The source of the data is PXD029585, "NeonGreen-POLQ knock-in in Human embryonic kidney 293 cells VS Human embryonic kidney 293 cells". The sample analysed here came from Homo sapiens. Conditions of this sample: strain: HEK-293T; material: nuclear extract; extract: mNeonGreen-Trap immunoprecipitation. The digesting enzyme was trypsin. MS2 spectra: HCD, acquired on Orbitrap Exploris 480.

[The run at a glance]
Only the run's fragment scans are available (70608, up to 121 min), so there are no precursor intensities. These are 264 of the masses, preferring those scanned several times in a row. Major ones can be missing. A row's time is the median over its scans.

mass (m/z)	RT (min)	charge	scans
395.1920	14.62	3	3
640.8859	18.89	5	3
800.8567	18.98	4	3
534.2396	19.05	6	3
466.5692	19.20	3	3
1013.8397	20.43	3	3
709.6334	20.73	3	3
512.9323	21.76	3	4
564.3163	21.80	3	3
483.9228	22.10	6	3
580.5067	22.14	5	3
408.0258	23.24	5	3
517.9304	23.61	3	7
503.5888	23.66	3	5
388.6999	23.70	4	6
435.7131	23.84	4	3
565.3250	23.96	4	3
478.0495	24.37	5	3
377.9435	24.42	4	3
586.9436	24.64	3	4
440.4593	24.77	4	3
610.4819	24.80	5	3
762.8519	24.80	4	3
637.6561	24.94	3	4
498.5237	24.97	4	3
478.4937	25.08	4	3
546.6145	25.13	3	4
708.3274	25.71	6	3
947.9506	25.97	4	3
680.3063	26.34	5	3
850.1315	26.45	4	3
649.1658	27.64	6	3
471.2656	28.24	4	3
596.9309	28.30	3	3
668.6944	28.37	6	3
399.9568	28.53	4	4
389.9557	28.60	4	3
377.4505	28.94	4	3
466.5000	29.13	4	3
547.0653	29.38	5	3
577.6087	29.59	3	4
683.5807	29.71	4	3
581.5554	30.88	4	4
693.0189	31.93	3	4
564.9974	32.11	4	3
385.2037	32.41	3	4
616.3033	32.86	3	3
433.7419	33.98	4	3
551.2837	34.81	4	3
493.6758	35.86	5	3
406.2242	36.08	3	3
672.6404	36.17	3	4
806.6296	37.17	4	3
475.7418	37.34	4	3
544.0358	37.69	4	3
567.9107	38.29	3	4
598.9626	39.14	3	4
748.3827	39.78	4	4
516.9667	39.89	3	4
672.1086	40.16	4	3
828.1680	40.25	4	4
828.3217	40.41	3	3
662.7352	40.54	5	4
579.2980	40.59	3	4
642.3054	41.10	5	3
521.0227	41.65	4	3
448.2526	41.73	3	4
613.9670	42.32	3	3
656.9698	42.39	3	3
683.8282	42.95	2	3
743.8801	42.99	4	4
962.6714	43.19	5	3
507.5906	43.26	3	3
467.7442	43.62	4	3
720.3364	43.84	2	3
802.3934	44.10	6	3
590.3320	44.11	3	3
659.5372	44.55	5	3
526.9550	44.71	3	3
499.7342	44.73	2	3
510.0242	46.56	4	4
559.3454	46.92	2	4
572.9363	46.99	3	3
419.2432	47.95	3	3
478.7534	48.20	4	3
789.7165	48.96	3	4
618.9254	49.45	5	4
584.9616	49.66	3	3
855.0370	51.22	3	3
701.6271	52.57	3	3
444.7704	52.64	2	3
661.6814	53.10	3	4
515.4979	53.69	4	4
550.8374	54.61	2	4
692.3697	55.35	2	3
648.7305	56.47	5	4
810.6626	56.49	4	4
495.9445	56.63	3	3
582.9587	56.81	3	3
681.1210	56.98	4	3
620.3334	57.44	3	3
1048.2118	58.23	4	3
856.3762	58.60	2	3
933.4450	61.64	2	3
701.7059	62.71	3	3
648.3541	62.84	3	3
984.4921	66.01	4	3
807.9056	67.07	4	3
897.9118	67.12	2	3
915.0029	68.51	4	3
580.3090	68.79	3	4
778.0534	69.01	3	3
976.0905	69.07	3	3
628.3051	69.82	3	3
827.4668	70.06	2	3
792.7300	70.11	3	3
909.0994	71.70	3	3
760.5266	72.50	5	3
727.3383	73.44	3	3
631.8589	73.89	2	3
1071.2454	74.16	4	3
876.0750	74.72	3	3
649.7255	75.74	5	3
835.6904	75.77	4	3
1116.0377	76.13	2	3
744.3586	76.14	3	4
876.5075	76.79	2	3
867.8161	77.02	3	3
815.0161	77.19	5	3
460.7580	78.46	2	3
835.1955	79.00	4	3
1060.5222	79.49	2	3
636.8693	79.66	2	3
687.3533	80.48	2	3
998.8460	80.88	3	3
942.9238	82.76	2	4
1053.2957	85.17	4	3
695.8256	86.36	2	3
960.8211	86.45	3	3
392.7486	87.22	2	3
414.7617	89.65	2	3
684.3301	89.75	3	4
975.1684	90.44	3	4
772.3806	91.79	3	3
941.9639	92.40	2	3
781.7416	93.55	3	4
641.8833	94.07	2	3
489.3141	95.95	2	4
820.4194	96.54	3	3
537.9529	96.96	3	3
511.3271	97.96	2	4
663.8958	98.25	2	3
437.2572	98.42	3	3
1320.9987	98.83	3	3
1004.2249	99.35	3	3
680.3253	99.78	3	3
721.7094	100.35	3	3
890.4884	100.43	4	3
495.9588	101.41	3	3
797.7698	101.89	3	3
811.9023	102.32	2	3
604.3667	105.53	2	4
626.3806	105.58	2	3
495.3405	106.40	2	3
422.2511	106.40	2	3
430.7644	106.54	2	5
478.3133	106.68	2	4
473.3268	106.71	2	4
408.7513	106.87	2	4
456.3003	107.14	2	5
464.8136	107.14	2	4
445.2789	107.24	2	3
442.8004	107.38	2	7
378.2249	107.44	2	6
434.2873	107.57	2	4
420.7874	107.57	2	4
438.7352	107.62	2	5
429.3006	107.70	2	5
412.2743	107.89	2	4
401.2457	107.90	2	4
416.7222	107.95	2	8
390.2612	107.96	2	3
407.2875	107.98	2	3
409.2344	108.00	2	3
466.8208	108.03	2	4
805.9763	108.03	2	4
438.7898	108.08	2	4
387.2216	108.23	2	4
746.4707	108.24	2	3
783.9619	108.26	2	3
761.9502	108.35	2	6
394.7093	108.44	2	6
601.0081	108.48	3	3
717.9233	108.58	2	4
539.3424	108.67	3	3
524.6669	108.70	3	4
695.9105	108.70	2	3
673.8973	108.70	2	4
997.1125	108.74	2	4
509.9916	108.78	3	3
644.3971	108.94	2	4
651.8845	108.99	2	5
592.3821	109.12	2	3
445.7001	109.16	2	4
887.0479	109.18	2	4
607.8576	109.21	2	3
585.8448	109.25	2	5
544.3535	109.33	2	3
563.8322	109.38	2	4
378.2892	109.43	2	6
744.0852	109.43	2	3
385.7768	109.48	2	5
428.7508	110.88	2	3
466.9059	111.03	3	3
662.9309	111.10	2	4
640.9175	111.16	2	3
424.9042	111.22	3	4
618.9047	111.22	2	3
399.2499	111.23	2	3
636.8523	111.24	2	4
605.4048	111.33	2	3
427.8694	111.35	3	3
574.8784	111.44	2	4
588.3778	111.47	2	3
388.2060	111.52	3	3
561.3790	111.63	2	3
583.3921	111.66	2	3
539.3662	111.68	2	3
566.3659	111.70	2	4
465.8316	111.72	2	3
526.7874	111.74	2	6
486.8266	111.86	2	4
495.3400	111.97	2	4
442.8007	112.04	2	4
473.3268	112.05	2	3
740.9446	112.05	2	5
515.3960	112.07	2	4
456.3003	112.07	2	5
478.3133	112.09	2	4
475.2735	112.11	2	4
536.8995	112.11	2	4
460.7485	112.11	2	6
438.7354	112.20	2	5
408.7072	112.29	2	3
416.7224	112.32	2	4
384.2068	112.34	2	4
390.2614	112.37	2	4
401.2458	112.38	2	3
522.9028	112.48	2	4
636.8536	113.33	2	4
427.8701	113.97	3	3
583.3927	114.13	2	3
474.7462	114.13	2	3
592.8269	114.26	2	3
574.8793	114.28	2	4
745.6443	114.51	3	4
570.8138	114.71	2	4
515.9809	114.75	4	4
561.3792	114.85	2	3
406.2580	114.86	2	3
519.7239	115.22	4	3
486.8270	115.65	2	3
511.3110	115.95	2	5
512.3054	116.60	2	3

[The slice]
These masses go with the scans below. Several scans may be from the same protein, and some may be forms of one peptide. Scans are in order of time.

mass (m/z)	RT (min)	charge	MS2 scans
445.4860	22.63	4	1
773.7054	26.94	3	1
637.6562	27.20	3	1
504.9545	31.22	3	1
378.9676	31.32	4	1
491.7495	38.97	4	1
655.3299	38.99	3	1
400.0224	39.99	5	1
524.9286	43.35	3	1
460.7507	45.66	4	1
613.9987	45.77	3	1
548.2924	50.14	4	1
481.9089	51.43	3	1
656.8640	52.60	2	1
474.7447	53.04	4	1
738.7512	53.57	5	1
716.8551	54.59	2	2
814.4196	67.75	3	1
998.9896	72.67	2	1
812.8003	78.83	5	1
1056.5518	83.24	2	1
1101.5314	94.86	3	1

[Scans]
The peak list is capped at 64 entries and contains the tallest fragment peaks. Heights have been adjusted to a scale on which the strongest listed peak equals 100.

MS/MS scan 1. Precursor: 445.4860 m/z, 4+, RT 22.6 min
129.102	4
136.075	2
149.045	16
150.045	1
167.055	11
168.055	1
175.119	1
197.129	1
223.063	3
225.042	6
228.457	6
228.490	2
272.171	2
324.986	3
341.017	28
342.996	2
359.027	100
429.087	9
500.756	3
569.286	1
Labelled peaks: y1 +R 175.12; y2 +P 272.17; y8^2 500.76; y9^2 +H 569.29
Proposed peptide: QLAVMVHPDKNHHPR
Confidence: fairly confident, 90%

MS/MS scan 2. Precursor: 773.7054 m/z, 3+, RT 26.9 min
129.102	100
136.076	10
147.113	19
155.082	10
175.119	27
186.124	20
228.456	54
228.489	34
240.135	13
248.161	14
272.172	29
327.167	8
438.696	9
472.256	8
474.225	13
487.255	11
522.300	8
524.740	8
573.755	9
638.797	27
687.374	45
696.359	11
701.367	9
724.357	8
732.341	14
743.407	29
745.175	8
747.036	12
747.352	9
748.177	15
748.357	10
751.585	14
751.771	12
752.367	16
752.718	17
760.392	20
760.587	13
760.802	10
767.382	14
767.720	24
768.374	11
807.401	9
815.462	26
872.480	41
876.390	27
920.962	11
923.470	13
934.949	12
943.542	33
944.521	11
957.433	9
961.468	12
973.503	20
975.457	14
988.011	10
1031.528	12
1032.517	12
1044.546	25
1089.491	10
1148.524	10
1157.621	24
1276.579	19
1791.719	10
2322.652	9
Labelled peaks: y1 +R 175.12; y2 +P 272.17; y6 743.41; y8 +TE 973.50; y8^2 487.26; y9 +A 1044.55; b7 747.35; b8 +E 876.39; b8^2 438.70; b9 +V 975.46; b10 +N 1089.49; b11^2 +G 573.76; b9-H2O 957.43; parent-CH4SO^3 752.37
Proposed peptide: GM[Oxidation]SRLGEEVNGEATESQQKPR
Confidence: confident, 99%

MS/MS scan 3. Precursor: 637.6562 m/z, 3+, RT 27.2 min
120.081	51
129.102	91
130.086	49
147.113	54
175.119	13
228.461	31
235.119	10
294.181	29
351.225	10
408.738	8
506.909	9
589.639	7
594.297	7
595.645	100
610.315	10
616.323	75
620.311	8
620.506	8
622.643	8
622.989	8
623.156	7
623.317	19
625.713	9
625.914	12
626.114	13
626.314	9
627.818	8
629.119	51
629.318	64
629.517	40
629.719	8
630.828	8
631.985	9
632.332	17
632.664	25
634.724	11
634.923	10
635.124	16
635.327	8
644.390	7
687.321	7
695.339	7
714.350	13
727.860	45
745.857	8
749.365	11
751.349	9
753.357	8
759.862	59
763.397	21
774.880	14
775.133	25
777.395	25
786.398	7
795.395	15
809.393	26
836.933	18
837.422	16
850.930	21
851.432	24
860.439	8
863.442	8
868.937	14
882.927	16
Labelled peaks: nothing assigned
Proposed peptide: unassigned

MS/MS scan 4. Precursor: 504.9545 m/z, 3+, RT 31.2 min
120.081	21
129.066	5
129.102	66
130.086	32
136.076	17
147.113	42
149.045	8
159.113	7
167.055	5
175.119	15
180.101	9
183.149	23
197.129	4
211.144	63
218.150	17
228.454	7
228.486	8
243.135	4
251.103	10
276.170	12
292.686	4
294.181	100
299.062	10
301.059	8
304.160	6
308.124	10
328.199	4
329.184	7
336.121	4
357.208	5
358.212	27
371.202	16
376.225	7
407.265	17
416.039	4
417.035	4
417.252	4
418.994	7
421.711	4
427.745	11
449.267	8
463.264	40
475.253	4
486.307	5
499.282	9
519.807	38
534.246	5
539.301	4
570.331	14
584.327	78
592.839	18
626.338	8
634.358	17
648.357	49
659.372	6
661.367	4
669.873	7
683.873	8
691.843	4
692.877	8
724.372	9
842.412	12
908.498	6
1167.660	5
Labelled peaks: y1 +K 147.11; y2 +A 218.15; y4 +EQ 475.25; y6 +AL 659.37; b6^2 371.20; b7^2 +L 427.75; b8^2 +A 463.26; b9^2 +L 519.81; b10^2 +E 584.33; b11^2 +Q 648.36; b12^2 +A 683.87; y1-H2O 129.10; y1-NH3 130.09; y3-H2O 328.20; y3-NH3 329.18; y12-H2O^2 669.87; b6-NH3 724.37; b8-NH3 908.50; parent-NH3^3 499.28
Proposed peptide: RRVAEELALEQAK
Confidence: confident, 99%

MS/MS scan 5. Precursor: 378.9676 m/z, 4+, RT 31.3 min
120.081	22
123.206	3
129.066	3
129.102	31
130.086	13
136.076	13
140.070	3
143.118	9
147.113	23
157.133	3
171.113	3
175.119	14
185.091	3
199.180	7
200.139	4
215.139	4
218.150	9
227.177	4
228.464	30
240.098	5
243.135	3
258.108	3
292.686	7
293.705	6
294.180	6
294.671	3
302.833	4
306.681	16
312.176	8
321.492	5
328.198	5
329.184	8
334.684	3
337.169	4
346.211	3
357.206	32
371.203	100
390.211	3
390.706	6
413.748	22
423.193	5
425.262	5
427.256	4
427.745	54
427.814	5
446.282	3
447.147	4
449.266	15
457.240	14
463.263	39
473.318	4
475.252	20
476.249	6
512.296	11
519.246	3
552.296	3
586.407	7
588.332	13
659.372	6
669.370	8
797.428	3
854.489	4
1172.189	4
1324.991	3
The same neutral mass as scan 4, in a different charge state and at about the same time. Recurring here: scan 4's b6^2, b7^2, b8^2, y1, y2, y4 and y6.
Labelled peaks: y1 +K 147.11; y2 +A 218.15; y3 +Q 346.21; y4 +E 475.25; y5 +L 588.33; y5^2 294.67; y6 +A 659.37; b5^2 306.68; b6^2 +E 371.20; b7 +L 854.49; b7^2 427.75; b8^2 +A 463.26; y1-H2O 129.10; y1-NH3 130.09; y2-H2O 200.14; y3-H2O 328.20; y3-NH3 329.18; y4-H2O 457.24; internal VA-CO 143.12; internal VA 171.11; internal EL-CO 215.14; internal EQ-H2O 240.10; internal EL 243.14; internal EQ 258.11; internal ELAL 427.26
Proposed peptide: RRVAEELALEQAK
Confidence: confident, 99%

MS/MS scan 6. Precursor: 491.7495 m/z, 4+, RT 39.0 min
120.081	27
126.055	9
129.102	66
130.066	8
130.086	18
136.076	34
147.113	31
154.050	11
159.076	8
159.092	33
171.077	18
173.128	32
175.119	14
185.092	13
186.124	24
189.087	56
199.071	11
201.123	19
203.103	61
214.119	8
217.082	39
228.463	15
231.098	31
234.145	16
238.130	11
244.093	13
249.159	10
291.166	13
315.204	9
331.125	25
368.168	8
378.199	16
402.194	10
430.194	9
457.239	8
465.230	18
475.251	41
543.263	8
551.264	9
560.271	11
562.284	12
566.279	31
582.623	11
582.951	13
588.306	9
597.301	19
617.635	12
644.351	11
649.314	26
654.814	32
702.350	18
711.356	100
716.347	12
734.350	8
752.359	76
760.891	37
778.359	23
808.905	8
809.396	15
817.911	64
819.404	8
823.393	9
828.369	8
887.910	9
Labelled peaks: y1 +K 147.11; y2 +S 234.15; y3 +G 291.17; y4 +S 378.20; y5 +P 475.25; y5^2 238.13; y6 +S 562.28; y7 +S 649.31; y8 +E 778.36; y11^2 +RMK 597.30; y12^2 +D 654.81; y13^2 +I 711.36; y14^2 +V 760.89; y15^2 +N 817.91; y17^3 +SE 617.64; b2 +LS 201.12; y1-H2O 129.10; y1-NH3 130.09; y5-H2O 457.24; y13-H2O^2 702.35; y15-H2O^2 808.91; y15-NH3^2 809.40; a2 173.13; internal SP 185.09; internal NV-CO 186.12; internal SE-CO 189.09; internal SE-H2O 199.07; internal NV 214.12; internal SE 217.08; internal EN 244.09; internal SEN 331.13; internal SENV 430.19
Proposed peptide: LSENVIDRMKESSPSGSK
Confidence: confident, 99%

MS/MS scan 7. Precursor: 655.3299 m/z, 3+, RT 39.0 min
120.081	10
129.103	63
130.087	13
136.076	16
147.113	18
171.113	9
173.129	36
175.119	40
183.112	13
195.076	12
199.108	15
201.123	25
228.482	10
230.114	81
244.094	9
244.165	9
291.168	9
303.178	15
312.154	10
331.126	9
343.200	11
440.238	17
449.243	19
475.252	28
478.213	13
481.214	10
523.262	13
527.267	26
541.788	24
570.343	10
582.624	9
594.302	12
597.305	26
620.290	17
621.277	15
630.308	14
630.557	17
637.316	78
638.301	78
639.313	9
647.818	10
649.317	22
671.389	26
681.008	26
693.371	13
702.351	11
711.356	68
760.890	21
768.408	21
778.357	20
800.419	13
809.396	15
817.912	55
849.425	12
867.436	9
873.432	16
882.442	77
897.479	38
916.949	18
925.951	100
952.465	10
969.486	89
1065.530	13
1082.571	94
Same neutral mass as scan 6, in a different charge state and at about the same time. The peaks in common include that scan's y3, y5, y7, y8, y11^2, y13^2, y14^2 and y15^2.
Labelled peaks: y1 +K 147.11; y3 +GS 291.17; y5 +PS 475.25; y7 +SS 649.32; y8 +E 778.36; y11^2 +RMK 597.31; y13^2 +ID 711.36; y14^2 +V 760.89; y15^2 +N 817.91; y16^2 +E 882.44; y17^2 +S 925.95; b2 +LS 201.12; y1-H2O 129.10; y1-NH3 130.09; y13-H2O^2 702.35; y15-NH3^2 809.40; y16-H2O^2 873.43; y17-H2O^2 916.95; b2-H2O 183.11; b3-H2O 312.15; a2 173.13; internal SEN 331.13
Proposed peptide: LSENVIDRMKESSPSGSK
Confidence: confident, 99%
Looks chimeric with: ASAGHVAVSSPTPETGPLQR (3+, m/z 654.67): y1 175.12; b3 230.11; y2 303.18; b6 523.26; b7 594.30; y6 671.39; b8 693.37; b10 867.44; y8 897.48; b12 1065.53

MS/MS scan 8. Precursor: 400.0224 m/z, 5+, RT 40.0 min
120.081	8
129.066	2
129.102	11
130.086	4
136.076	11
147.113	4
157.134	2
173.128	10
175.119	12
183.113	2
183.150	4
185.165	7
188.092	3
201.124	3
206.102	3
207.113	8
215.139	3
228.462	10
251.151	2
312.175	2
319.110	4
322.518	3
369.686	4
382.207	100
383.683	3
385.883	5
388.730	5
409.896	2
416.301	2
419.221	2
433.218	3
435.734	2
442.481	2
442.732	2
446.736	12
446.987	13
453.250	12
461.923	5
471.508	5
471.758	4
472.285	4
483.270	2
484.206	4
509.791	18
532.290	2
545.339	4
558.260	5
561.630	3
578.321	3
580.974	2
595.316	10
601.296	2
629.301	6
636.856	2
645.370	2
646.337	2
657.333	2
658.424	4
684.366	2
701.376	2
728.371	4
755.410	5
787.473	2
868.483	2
Labelled peaks: y1 +R 175.12; y6^2 388.73; y7^2 +E 453.25; y8^2 +L 509.79; y9^2 +H 578.32; y9^3 385.88; y14^3 561.63; y15^3 +T 595.32; y4-NH3 532.29; y5-NH3 646.34; a2 185.17; immonium F 120.08
Proposed peptide: LVTNRGEAHLELNAFRR
Confidence: fairly confident, 90%

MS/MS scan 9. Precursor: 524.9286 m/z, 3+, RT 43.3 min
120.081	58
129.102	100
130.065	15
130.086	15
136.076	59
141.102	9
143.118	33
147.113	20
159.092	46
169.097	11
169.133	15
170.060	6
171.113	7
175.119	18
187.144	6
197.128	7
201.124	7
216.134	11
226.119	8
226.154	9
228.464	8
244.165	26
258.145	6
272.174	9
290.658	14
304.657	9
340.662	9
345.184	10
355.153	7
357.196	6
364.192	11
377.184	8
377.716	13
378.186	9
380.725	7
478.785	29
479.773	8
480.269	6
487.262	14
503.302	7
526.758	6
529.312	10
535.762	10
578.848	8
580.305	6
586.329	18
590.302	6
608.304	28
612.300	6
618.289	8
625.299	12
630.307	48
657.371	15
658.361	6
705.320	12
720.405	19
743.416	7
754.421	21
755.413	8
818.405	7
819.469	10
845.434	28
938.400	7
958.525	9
Labelled peaks: y1 +K 147.11; y2 +P 244.17; y5 +SMQ 590.30; y6 +D 705.32; y7 +L 818.41; b4 608.30; b4^2 304.66; b5^2 +F 378.19; b8^2 +LDS 535.76; y1-H2O 129.10; y1-NH3 130.09; y2-H2O 226.15; b8-H2O^2 526.76; immonium F 120.08; immonium W 159.09
Proposed peptide: WRQHFLDSMQPK
Confidence: confident, 99%
Looks chimeric with: GLKDM[Oxidation]GYGNWISKPQEEK (4+, m/z 524.76): b2 171.11; b6 618.29; y5 630.31; y7 845.43; y8 958.53

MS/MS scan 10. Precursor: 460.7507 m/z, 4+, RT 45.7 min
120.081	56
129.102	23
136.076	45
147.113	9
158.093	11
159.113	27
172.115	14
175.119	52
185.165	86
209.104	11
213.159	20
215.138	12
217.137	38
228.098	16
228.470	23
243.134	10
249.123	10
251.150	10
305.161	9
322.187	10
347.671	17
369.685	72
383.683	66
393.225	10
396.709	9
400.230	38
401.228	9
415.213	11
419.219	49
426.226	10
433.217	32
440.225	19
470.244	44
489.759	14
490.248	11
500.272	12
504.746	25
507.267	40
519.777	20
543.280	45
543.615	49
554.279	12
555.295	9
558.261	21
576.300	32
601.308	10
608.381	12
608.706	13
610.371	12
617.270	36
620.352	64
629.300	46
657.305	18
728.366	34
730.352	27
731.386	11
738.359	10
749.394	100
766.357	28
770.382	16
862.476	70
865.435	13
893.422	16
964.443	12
Relative to scan 8, the neutral mass is about 156.10 Da lighter. Shared peaks include that scan's y1. Moved by the same mass, divided by the ion's charge: that scan's y9^2 to 500.27 (y8^2 here), y15^3 to 543.28 (y14^3 here).
Labelled peaks: y1 +R 175.12; y2 +F 322.19; y3 +A 393.23; y4 +N 507.27; y5 +L 620.35; y6 +E 749.39; y7 +L 862.48; y8^2 +H 500.27; y14^3 543.28; y15^3 +V 576.30; b2 +LV 213.16; b9^2 489.76; y1-NH3 158.09; y2-NH3 305.16; y6-H2O 731.39; a2 185.17; immonium F 120.08; y14^3 iso1 543.62
Proposed peptide: LVTNRGEAHLELNAFR
Confidence: confident, 99%

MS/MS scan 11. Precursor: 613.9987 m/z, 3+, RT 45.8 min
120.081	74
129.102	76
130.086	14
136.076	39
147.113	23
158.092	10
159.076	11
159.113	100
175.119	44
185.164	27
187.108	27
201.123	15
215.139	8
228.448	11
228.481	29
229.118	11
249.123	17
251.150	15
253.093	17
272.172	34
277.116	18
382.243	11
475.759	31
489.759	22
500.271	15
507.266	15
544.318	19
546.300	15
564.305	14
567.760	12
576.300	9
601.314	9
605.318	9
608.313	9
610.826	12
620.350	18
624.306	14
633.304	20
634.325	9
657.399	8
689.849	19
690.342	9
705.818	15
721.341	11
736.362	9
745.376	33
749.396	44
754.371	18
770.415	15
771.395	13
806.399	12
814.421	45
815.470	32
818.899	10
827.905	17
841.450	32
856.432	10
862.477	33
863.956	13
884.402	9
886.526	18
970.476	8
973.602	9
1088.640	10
Same neutral mass as scan 10, at another charge and at about the same time. Recurring here: that scan's b9^2, y1, y4, y5, y6, y7, y8^2 and y15^3.
Labelled peaks: y1 +R 175.12; y4 +NAF 507.27; y5 +L 620.35; y6 +E 749.40; y7 +L 862.48; y8^2 +H 500.27; y14^2 814.42; y15^2 +V 863.96; y15^3 576.30; b7 770.42; b8 +A 841.45; b9^2 +H 489.76; b10^2 +L 546.30; b11^2 +E 610.83; y1-NH3 158.09; a2 185.16; immonium F 120.08
Proposed peptide: LVTNRGEAHLELNAFR
Confidence: confident, 99%

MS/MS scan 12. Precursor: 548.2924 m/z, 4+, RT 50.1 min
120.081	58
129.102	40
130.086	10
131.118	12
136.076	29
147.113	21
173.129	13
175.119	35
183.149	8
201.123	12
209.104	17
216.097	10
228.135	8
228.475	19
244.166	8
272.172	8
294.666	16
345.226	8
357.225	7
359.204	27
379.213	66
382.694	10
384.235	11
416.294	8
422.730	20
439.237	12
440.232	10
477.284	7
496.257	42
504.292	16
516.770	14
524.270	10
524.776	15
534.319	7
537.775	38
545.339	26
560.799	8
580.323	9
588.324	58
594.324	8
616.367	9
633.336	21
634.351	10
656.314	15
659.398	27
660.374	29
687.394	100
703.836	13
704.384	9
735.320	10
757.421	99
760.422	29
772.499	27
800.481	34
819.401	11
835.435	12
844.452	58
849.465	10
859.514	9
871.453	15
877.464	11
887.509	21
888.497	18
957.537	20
Labelled peaks: y1 +R 175.12; y3 +GI 345.23; y7 772.50; b3 +RVT 357.23; b4 +F 504.29; b5 +E 633.34; b7 +AD 819.40; b2-NH3^2 120.08
Proposed peptide: RVTFEADENENITVVKGIR
Confidence: fairly confident, 90%
Looks chimeric with: RVQFGVLSPDELKR (3+, m/z 548.65): b3 384.24; y4 545.34; b5 588.32; b6 687.39; y6 757.42; b7 800.48; y7 844.45; b8 887.51; y8 957.54

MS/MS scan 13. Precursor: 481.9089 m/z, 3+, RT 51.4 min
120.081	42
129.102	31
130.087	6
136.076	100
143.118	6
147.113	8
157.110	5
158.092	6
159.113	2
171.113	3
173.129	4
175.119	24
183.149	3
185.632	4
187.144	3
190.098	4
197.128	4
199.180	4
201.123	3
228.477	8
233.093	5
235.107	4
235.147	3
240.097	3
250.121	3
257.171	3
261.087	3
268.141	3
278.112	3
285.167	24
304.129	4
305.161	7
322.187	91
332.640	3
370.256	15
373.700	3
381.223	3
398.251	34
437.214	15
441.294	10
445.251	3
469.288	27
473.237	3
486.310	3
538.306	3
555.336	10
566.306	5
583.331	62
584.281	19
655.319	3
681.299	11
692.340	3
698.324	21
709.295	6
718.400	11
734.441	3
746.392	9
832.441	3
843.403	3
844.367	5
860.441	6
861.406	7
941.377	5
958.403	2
Labelled peaks: y1 +R 175.12; y2 +F 322.19; y3 +D 437.21; y4 +F 584.28; y5 +N 698.32; b2 +RQ 285.17; b3 +L 398.25; b4 +A 469.29; b4^2 235.15; b5 +N 583.33; b6 +Y 746.39; b6^2 373.70; b7 +N 860.44; y1-NH3 158.09; y2-NH3 305.16; y5-NH3 681.30; y6-NH3 844.37; y7-NH3 958.40; b2-NH3 268.14; b3-NH3 381.22; b5-NH3 566.31; b7-NH3 843.40; a2 257.17; a3 370.26; a4 441.29; a5 555.34; a6 718.40; a7 832.44; internal NY-CO 250.12; internal NY 278.11; immonium F 120.08; immonium Y 136.08
Proposed peptide: RQLANYNFDFR
Confidence: confident, 99%

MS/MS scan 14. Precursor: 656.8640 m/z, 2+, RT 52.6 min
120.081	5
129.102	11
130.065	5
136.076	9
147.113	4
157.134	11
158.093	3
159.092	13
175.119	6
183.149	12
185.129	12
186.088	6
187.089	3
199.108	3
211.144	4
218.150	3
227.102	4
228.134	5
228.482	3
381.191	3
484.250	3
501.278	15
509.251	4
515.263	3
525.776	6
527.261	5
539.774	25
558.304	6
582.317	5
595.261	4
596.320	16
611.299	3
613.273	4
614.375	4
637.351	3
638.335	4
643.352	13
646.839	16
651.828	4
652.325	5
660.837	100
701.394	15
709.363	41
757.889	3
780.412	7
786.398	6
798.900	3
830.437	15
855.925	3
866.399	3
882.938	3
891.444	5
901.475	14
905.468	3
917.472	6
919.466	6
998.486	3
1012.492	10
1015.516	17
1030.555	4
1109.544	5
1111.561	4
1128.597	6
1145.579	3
Labelled peaks: y1 +R 175.12; y4 +PTQ 501.28; y6 +SL 701.39; y7 +E 830.44; y8 +A 901.48; y9 +N 1015.52; y10 +L 1128.60; b2 +AL 185.13; y1-NH3 158.09; y4-NH3 484.25; y9-NH3 998.49; a2 157.13
Proposed peptide: ALLNAESLPTQR
Confidence: confident, 99%
Looks chimeric with: VPDRGGRPNEIEPPPPEMPPWQK (4+, m/z 656.58): y1 147.11; y4 558.30; y6 786.40; y8 1012.49; y9 1109.54

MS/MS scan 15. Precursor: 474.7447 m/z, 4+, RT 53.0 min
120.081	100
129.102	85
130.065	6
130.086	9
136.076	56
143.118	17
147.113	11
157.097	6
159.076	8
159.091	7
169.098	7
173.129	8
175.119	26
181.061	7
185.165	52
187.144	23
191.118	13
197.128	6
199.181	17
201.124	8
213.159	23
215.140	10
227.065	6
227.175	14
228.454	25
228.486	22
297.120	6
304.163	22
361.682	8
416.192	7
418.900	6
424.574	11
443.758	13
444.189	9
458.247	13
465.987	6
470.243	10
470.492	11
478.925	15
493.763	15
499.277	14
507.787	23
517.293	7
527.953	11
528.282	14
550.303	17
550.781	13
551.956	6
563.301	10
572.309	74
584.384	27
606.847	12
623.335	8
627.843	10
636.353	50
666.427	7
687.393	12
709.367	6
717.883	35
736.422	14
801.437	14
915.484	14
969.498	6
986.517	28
Labelled peaks: y1 +R 175.12; y2 +E 304.16; y7^2 443.76; y8^2 +Q 507.79; y9^2 +E 572.31; y10^2 +K 636.35; y10^3 424.57; y11^2 +Y 717.88; y11^3 478.93; y12^3 +F 527.95; y4-H2O 528.28; y8-NH3^2 499.28; y9-H2O^2 563.30; y10-NH3^2 627.84; y11-NH3^2 709.37; b2-NH3 227.07; b3-H2O 297.12; b4-H2O 444.19; parent-H2O^4 470.24; parent-NH3^4 470.49; immonium F 120.08; immonium Y 136.08
Proposed peptide: QDAFYKEQLARLEER
Confidence: confident, 99%
Looks chimeric with: LVILANNCPALRK (3+, m/z 475.62): y1 147.11; b2 213.16; y5 584.38; y6 687.39; y7 801.44; y8 915.48; y9 986.52

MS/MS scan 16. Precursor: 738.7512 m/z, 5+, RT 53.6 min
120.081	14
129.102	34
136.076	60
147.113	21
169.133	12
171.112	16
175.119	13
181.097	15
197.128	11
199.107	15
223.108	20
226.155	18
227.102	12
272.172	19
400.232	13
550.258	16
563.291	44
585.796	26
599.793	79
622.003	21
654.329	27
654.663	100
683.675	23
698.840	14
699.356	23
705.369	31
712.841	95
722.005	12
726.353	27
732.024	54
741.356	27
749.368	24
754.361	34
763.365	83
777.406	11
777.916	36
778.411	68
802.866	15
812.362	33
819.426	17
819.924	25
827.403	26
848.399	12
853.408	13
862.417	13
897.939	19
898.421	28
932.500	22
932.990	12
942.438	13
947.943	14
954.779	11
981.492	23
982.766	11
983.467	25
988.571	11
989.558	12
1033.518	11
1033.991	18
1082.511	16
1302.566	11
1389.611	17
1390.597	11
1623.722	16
Labelled peaks: y1 +R 175.12; y2 +P 272.17; y3 +Q 400.23; y4 +Y 563.29; y5 +Y 726.35; y6 +T 827.40; y7 +D 942.44; y10 +SSW 1302.57; y11 +S 1389.61; y13 +PH 1623.72; y13^2 812.36; y15^2 +TA 898.42; y16^2 +V 947.94; y17^2 +A 983.47; y18^2 +T 1033.99; y19^2 +P 1082.51; y19^3 722.01; b10^2 550.26; b11^2 +V 599.79; b13^2 +PE 712.84; b14^2 +T 763.37; b16^2 +PT 862.42; b17^2 +A 897.94; b20^2 +VTA 1033.52; b27^3 954.78; b14-H2O^2 754.36; b16-H2O^2 853.41; internal VP-CO 169.13; internal AV 171.11; internal TP-H2O 181.10; internal VP 197.13; internal TP 199.11; internal PE 227.10; immonium Y 136.08
Proposed peptide: ERDSERAPASVPETPTAVTAPHSSSWDTYYQPR via the M+1 peak
Confidence: confident, 99%

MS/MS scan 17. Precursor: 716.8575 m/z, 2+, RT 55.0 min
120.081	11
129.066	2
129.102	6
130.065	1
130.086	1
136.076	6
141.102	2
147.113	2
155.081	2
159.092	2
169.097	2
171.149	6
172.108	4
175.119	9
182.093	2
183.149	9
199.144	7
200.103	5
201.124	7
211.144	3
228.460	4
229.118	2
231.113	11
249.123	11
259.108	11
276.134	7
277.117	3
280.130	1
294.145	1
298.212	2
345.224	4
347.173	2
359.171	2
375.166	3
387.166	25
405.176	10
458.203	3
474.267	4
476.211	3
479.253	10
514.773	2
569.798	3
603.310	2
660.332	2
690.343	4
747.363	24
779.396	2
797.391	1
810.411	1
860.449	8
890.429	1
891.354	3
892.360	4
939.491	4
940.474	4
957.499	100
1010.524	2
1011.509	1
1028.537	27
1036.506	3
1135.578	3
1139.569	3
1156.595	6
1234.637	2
Labelled peaks: y1 +R 175.12; y3 +GL 345.22; y4 +E 474.27; y5 +E 603.31; y6 +S 690.34; y7 +G 747.36; y8 +I 860.45; y9 +P 957.50; y9^2 479.25; y10 +A 1028.54; y10^2 514.77; y11 +Q 1156.60; b2 +EF 277.12; b3 +Q 405.18; b4 +A 476.21; y9-H2O 939.49; y9-NH3 940.47; y10-H2O 1010.52; y10-NH3 1011.51; y11-NH3 1139.57; y11-H2O^2 569.80; b2-H2O 259.11; b3-H2O 387.17; b4-H2O 458.20; a2 249.12; internal AP-CO 141.10; internal AP 169.10; internal QA-CO 172.11; internal PI-CO 183.15; internal QA 200.10; internal PI 211.14; internal FQ 276.13; internal FQA 347.17; immonium F 120.08
Proposed peptide: EFQAPIGSEEGLR
Confidence: confident, 99%

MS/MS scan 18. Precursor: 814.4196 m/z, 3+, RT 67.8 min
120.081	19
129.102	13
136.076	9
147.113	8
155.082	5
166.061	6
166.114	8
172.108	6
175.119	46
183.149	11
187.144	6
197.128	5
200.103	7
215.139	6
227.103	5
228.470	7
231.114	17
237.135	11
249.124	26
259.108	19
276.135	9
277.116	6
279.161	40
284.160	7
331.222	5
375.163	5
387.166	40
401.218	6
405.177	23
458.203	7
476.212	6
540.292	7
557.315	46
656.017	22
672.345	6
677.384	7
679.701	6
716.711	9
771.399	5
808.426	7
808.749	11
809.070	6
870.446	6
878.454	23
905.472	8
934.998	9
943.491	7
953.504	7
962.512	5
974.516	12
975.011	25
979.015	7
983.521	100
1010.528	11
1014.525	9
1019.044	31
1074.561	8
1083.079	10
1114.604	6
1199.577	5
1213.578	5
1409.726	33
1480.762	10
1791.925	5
Relative to scan 17, the neutral mass is about 1008.54 Da heavier. Recurring here: that scan's b2, b3, b4 and y1. Moved by the same mass, divided by the ion's charge: that scan's y9^2 to 983.52 (y17^2 here), y10^2 to 1019.04 (y18^2 here).
Labelled peaks: y1 +R 175.12; y2 +R 331.22; y2^2 166.11; y4 +PE 557.32; y4^2 279.16; y5 +D 672.35; y11^2 677.38; y15^2 878.45; y16^2 +I 935.00; y17^2 +P 983.52; y18^2 +A 1019.04; y18^3 679.70; y19^2 +Q 1083.08; b2 +EF 277.12; b3 +Q 405.18; b4 +A 476.21; y4-NH3 540.29; y8-NH3 1010.53; y17-H2O^2 974.52; y17-NH3^2 975.01; y19-NH3^2 1074.56; b2-H2O 259.11; b3-H2O 387.17; b4-H2O 458.20; a2 249.12; parent-NH3^3 808.75; internal QA-CO 172.11; internal QA 200.10; internal PE 227.10; internal FQ 276.14; immonium F 120.08
Proposed peptide: EFQAPIGSEEGLRLLEDPERR
Confidence: confident, 99%

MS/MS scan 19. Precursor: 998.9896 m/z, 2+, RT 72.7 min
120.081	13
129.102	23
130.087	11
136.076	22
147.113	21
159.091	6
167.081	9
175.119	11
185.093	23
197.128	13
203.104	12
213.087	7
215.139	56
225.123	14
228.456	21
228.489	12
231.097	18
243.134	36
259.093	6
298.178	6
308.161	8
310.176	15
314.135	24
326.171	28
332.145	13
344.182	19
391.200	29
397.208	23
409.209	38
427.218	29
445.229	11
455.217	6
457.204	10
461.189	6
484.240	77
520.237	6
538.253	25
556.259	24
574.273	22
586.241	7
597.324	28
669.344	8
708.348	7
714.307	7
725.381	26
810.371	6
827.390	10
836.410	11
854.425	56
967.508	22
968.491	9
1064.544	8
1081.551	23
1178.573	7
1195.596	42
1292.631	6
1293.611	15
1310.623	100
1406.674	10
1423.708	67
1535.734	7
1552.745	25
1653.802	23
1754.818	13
Labelled peaks: y1 +K 147.11; y2 +Y 310.18; y3 +S 397.21; y4 +S 484.24; y5 +I 597.32; y6 +Q 725.38; y7 +E 854.43; y8 +I 967.51; y9 +N 1081.55; y10 +N 1195.60; y11 +D 1310.62; y12 +I 1423.71; y13 +E 1552.75; y14 +T 1653.80; b2 +EL 243.13; b3 +T 344.18; b4 +T 445.23; b5 +E 574.27; y1-H2O 129.10; y1-NH3 130.09; y7-H2O 836.41; y10-NH3 1178.57; y12-NH3 1406.67; y13-NH3 1535.73; b2-H2O 225.12; b3-H2O 326.17; b4-H2O 427.22; b5-H2O 556.26; b6-H2O 669.34; a2 215.14; internal TT-H2O 185.09; internal TT 203.10; internal TE-H2O 213.09; internal TE 231.10; internal TTE-H2O 314.14; internal TTE 332.15; internal IDNN 457.20; immonium Y 136.08
Proposed peptide: ELTTEIDNNIEQISSYK
Confidence: confident, 99%

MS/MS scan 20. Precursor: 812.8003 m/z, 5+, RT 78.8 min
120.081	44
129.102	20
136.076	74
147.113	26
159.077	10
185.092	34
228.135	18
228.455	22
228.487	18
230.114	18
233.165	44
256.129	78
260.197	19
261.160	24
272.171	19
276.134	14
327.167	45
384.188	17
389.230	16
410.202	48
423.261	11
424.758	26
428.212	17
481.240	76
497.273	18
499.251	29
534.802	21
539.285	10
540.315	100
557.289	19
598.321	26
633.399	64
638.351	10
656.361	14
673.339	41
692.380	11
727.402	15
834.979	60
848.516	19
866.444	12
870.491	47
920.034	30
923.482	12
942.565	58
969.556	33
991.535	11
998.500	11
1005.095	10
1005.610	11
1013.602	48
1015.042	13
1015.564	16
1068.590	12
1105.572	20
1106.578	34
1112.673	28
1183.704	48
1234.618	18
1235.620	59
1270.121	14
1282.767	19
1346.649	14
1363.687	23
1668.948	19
Labelled peaks: y1 +K 147.11; y5 540.32; y9 998.50; b8 848.52; b8^2 424.76; b10 +YG 1068.59; b10^2 534.80; b13^2 +LDS 692.38; b22^2 1235.62; y1-H2O 129.10; b23-H2O^2 1270.12; immonium F 120.08; immonium Y 136.08
Proposed peptide: RLHLGTVAYGLDSMDEVQSHIFSIYTQQSQDPPAQK
Confidence: tentative, 60%

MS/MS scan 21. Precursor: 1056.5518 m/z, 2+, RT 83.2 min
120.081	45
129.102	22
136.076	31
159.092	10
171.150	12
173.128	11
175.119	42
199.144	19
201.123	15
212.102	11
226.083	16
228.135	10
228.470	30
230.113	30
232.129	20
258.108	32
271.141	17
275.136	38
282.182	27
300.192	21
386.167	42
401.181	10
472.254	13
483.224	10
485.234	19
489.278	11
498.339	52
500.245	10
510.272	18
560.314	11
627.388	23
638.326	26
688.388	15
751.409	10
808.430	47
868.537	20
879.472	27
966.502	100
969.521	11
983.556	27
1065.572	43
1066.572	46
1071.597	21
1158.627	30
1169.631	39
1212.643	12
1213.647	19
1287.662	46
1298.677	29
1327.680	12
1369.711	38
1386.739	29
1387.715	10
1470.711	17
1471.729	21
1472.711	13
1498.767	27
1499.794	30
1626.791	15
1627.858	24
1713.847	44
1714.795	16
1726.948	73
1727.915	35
Labelled peaks: y1 +R 175.12; y4 +PLL 498.34; y5 +E 627.39; y8 +DQI 983.56; y9 +W 1169.63; y10 +E 1298.68; y11 +A 1369.71; y12 +E 1498.77; y14 +SQ 1713.85; b2 +VV 199.14; b3 +T 300.19; b3-H2O 282.18; a2 171.15; immonium W 159.09
Proposed peptide: VVTVSQEAEWDQIEPLLR
Confidence: confident, 99%

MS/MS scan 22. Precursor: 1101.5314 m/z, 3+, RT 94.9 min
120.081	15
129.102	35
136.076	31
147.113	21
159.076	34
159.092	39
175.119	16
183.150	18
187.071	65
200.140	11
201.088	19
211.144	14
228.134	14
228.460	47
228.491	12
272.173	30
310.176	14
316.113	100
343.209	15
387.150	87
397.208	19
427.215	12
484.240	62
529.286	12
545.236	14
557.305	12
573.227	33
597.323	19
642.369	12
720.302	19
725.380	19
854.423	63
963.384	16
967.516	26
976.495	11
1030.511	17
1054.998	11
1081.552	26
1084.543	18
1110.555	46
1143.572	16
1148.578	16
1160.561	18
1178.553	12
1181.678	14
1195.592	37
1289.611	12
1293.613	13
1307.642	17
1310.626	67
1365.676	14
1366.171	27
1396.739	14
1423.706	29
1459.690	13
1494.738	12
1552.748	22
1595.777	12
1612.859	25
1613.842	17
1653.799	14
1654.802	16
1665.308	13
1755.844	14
Relative to scan 19, this peptide measures about 1305.61 Da heavier. Shared peaks include that scan's y7, y8, y9, y10, y11, y12, y13 and y14.
Labelled peaks: y1 +K 147.11; y2 +Y 310.18; y3 +S 397.21; y4 +S 484.24; y5 +I 597.32; y6 +Q 725.38; y7 +E 854.42; y8 +I 967.52; y9 +N 1081.55; y10 +N 1195.59; y11 +D 1310.63; y12 +I 1423.71; y13 +E 1552.75; y14 +T 1653.80; y23^2 1365.68; b2 +DA 187.07; b3 +E 316.11; b4 +A 387.15; b5 +W 573.23; b6 +F 720.30; b8 +NE 963.38; b22^2 1289.61; y1-H2O 129.10; a2 159.08; a5 545.24; internal NI-CO 200.14; internal AE 201.09; internal NI 228.13; immonium F 120.08; immonium Y 136.08; immonium W 159.09; y23^2 iso1 1366.17; y14 iso1 1654.80
Proposed peptide: DAEAWFNEKSKELTTEIDNNIEQISSYK
Confidence: confident, 99%

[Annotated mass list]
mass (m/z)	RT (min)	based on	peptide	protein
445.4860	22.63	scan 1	QLAVMVHPDKNHHPR	DNAJC14
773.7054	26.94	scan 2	GM[Oxidation]SRLGEEVNGEATESQQKPR	EXD2
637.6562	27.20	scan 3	not assigned	-
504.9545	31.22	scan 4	RRVAEELALEQAK	CHCHD3
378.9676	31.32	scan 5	RRVAEELALEQAK	CHCHD3
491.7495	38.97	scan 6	LSENVIDRMKESSPSGSK	CHCHD3
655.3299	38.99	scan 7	LSENVIDRMKESSPSGSK	CHCHD3
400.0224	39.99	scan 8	LVTNRGEAHLELNAFRR	ATP9A
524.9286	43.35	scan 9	WRQHFLDSMQPK	EXD2
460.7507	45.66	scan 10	LVTNRGEAHLELNAFR	ATP9A
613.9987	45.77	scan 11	LVTNRGEAHLELNAFR	ATP9A
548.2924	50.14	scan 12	RVTFEADENENITVVKGIR	CHCHD3
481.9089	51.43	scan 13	RQLANYNFDFR	ABHD16A
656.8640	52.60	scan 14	ALLNAESLPTQR	EXD2
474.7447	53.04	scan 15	QDAFYKEQLARLEER	CHCHD3
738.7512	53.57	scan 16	ERDSERAPASVPETPTAVTAPHSSSWDTYYQPR via the M+1 peak	ABHD16A
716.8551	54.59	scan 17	EFQAPIGSEEGLR	EXD2
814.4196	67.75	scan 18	EFQAPIGSEEGLRLLEDPERR	EXD2
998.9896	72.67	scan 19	ELTTEIDNNIEQISSYK	KRT10 (or a close relative), a contaminant
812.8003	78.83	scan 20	RLHLGTVAYGLDSMDEVQSHIFSIYTQQSQDPPAQK (uncertain)	ATP9A, if the peptide is right
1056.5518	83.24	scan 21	VVTVSQEAEWDQIEPLLR	EXD2
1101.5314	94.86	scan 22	DAEAWFNEKSKELTTEIDNNIEQISSYK	KRT10 (or a close relative), a contaminant

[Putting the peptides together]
- Scans 2, 9, 14, 17, 18 and 21: 6 peptides of Exonuclease 3'-5' domain-containing protein 2 (EXD2, Q9NVH0). These scans cover residues 79-96, 296-316, 480-500, 508-519 and 582-593 of its 621 residues.
- Scans 4, 5, 6, 7, 12 and 15: 4 peptides of MICOS complex subunit MIC19 (CHCHD3, Q9NX63). These scans cover residues 9-45, 64-76 and 137-151 of its 227 residues.
- Scans 8, 10 and 11: 2 peptides of Probable phospholipid-transporting ATPase IIA (ATP9A, O75110). These scans cover residues 705-721 of its 1047 residues. Scan 20 may belong here too.
- Scans 13 and 16: 2 peptides of Phosphatidylserine lipase ABHD16A (ABHD16A, O95870). These scans cover residues 19-51 and 144-154 of its 558 residues.
- Scans 19 and 22: 2 peptides of Keratin, type I cytoskeletal 10 (KRT10, P13645), a common contaminant. These scans cover residues 335-362 of its 584 residues.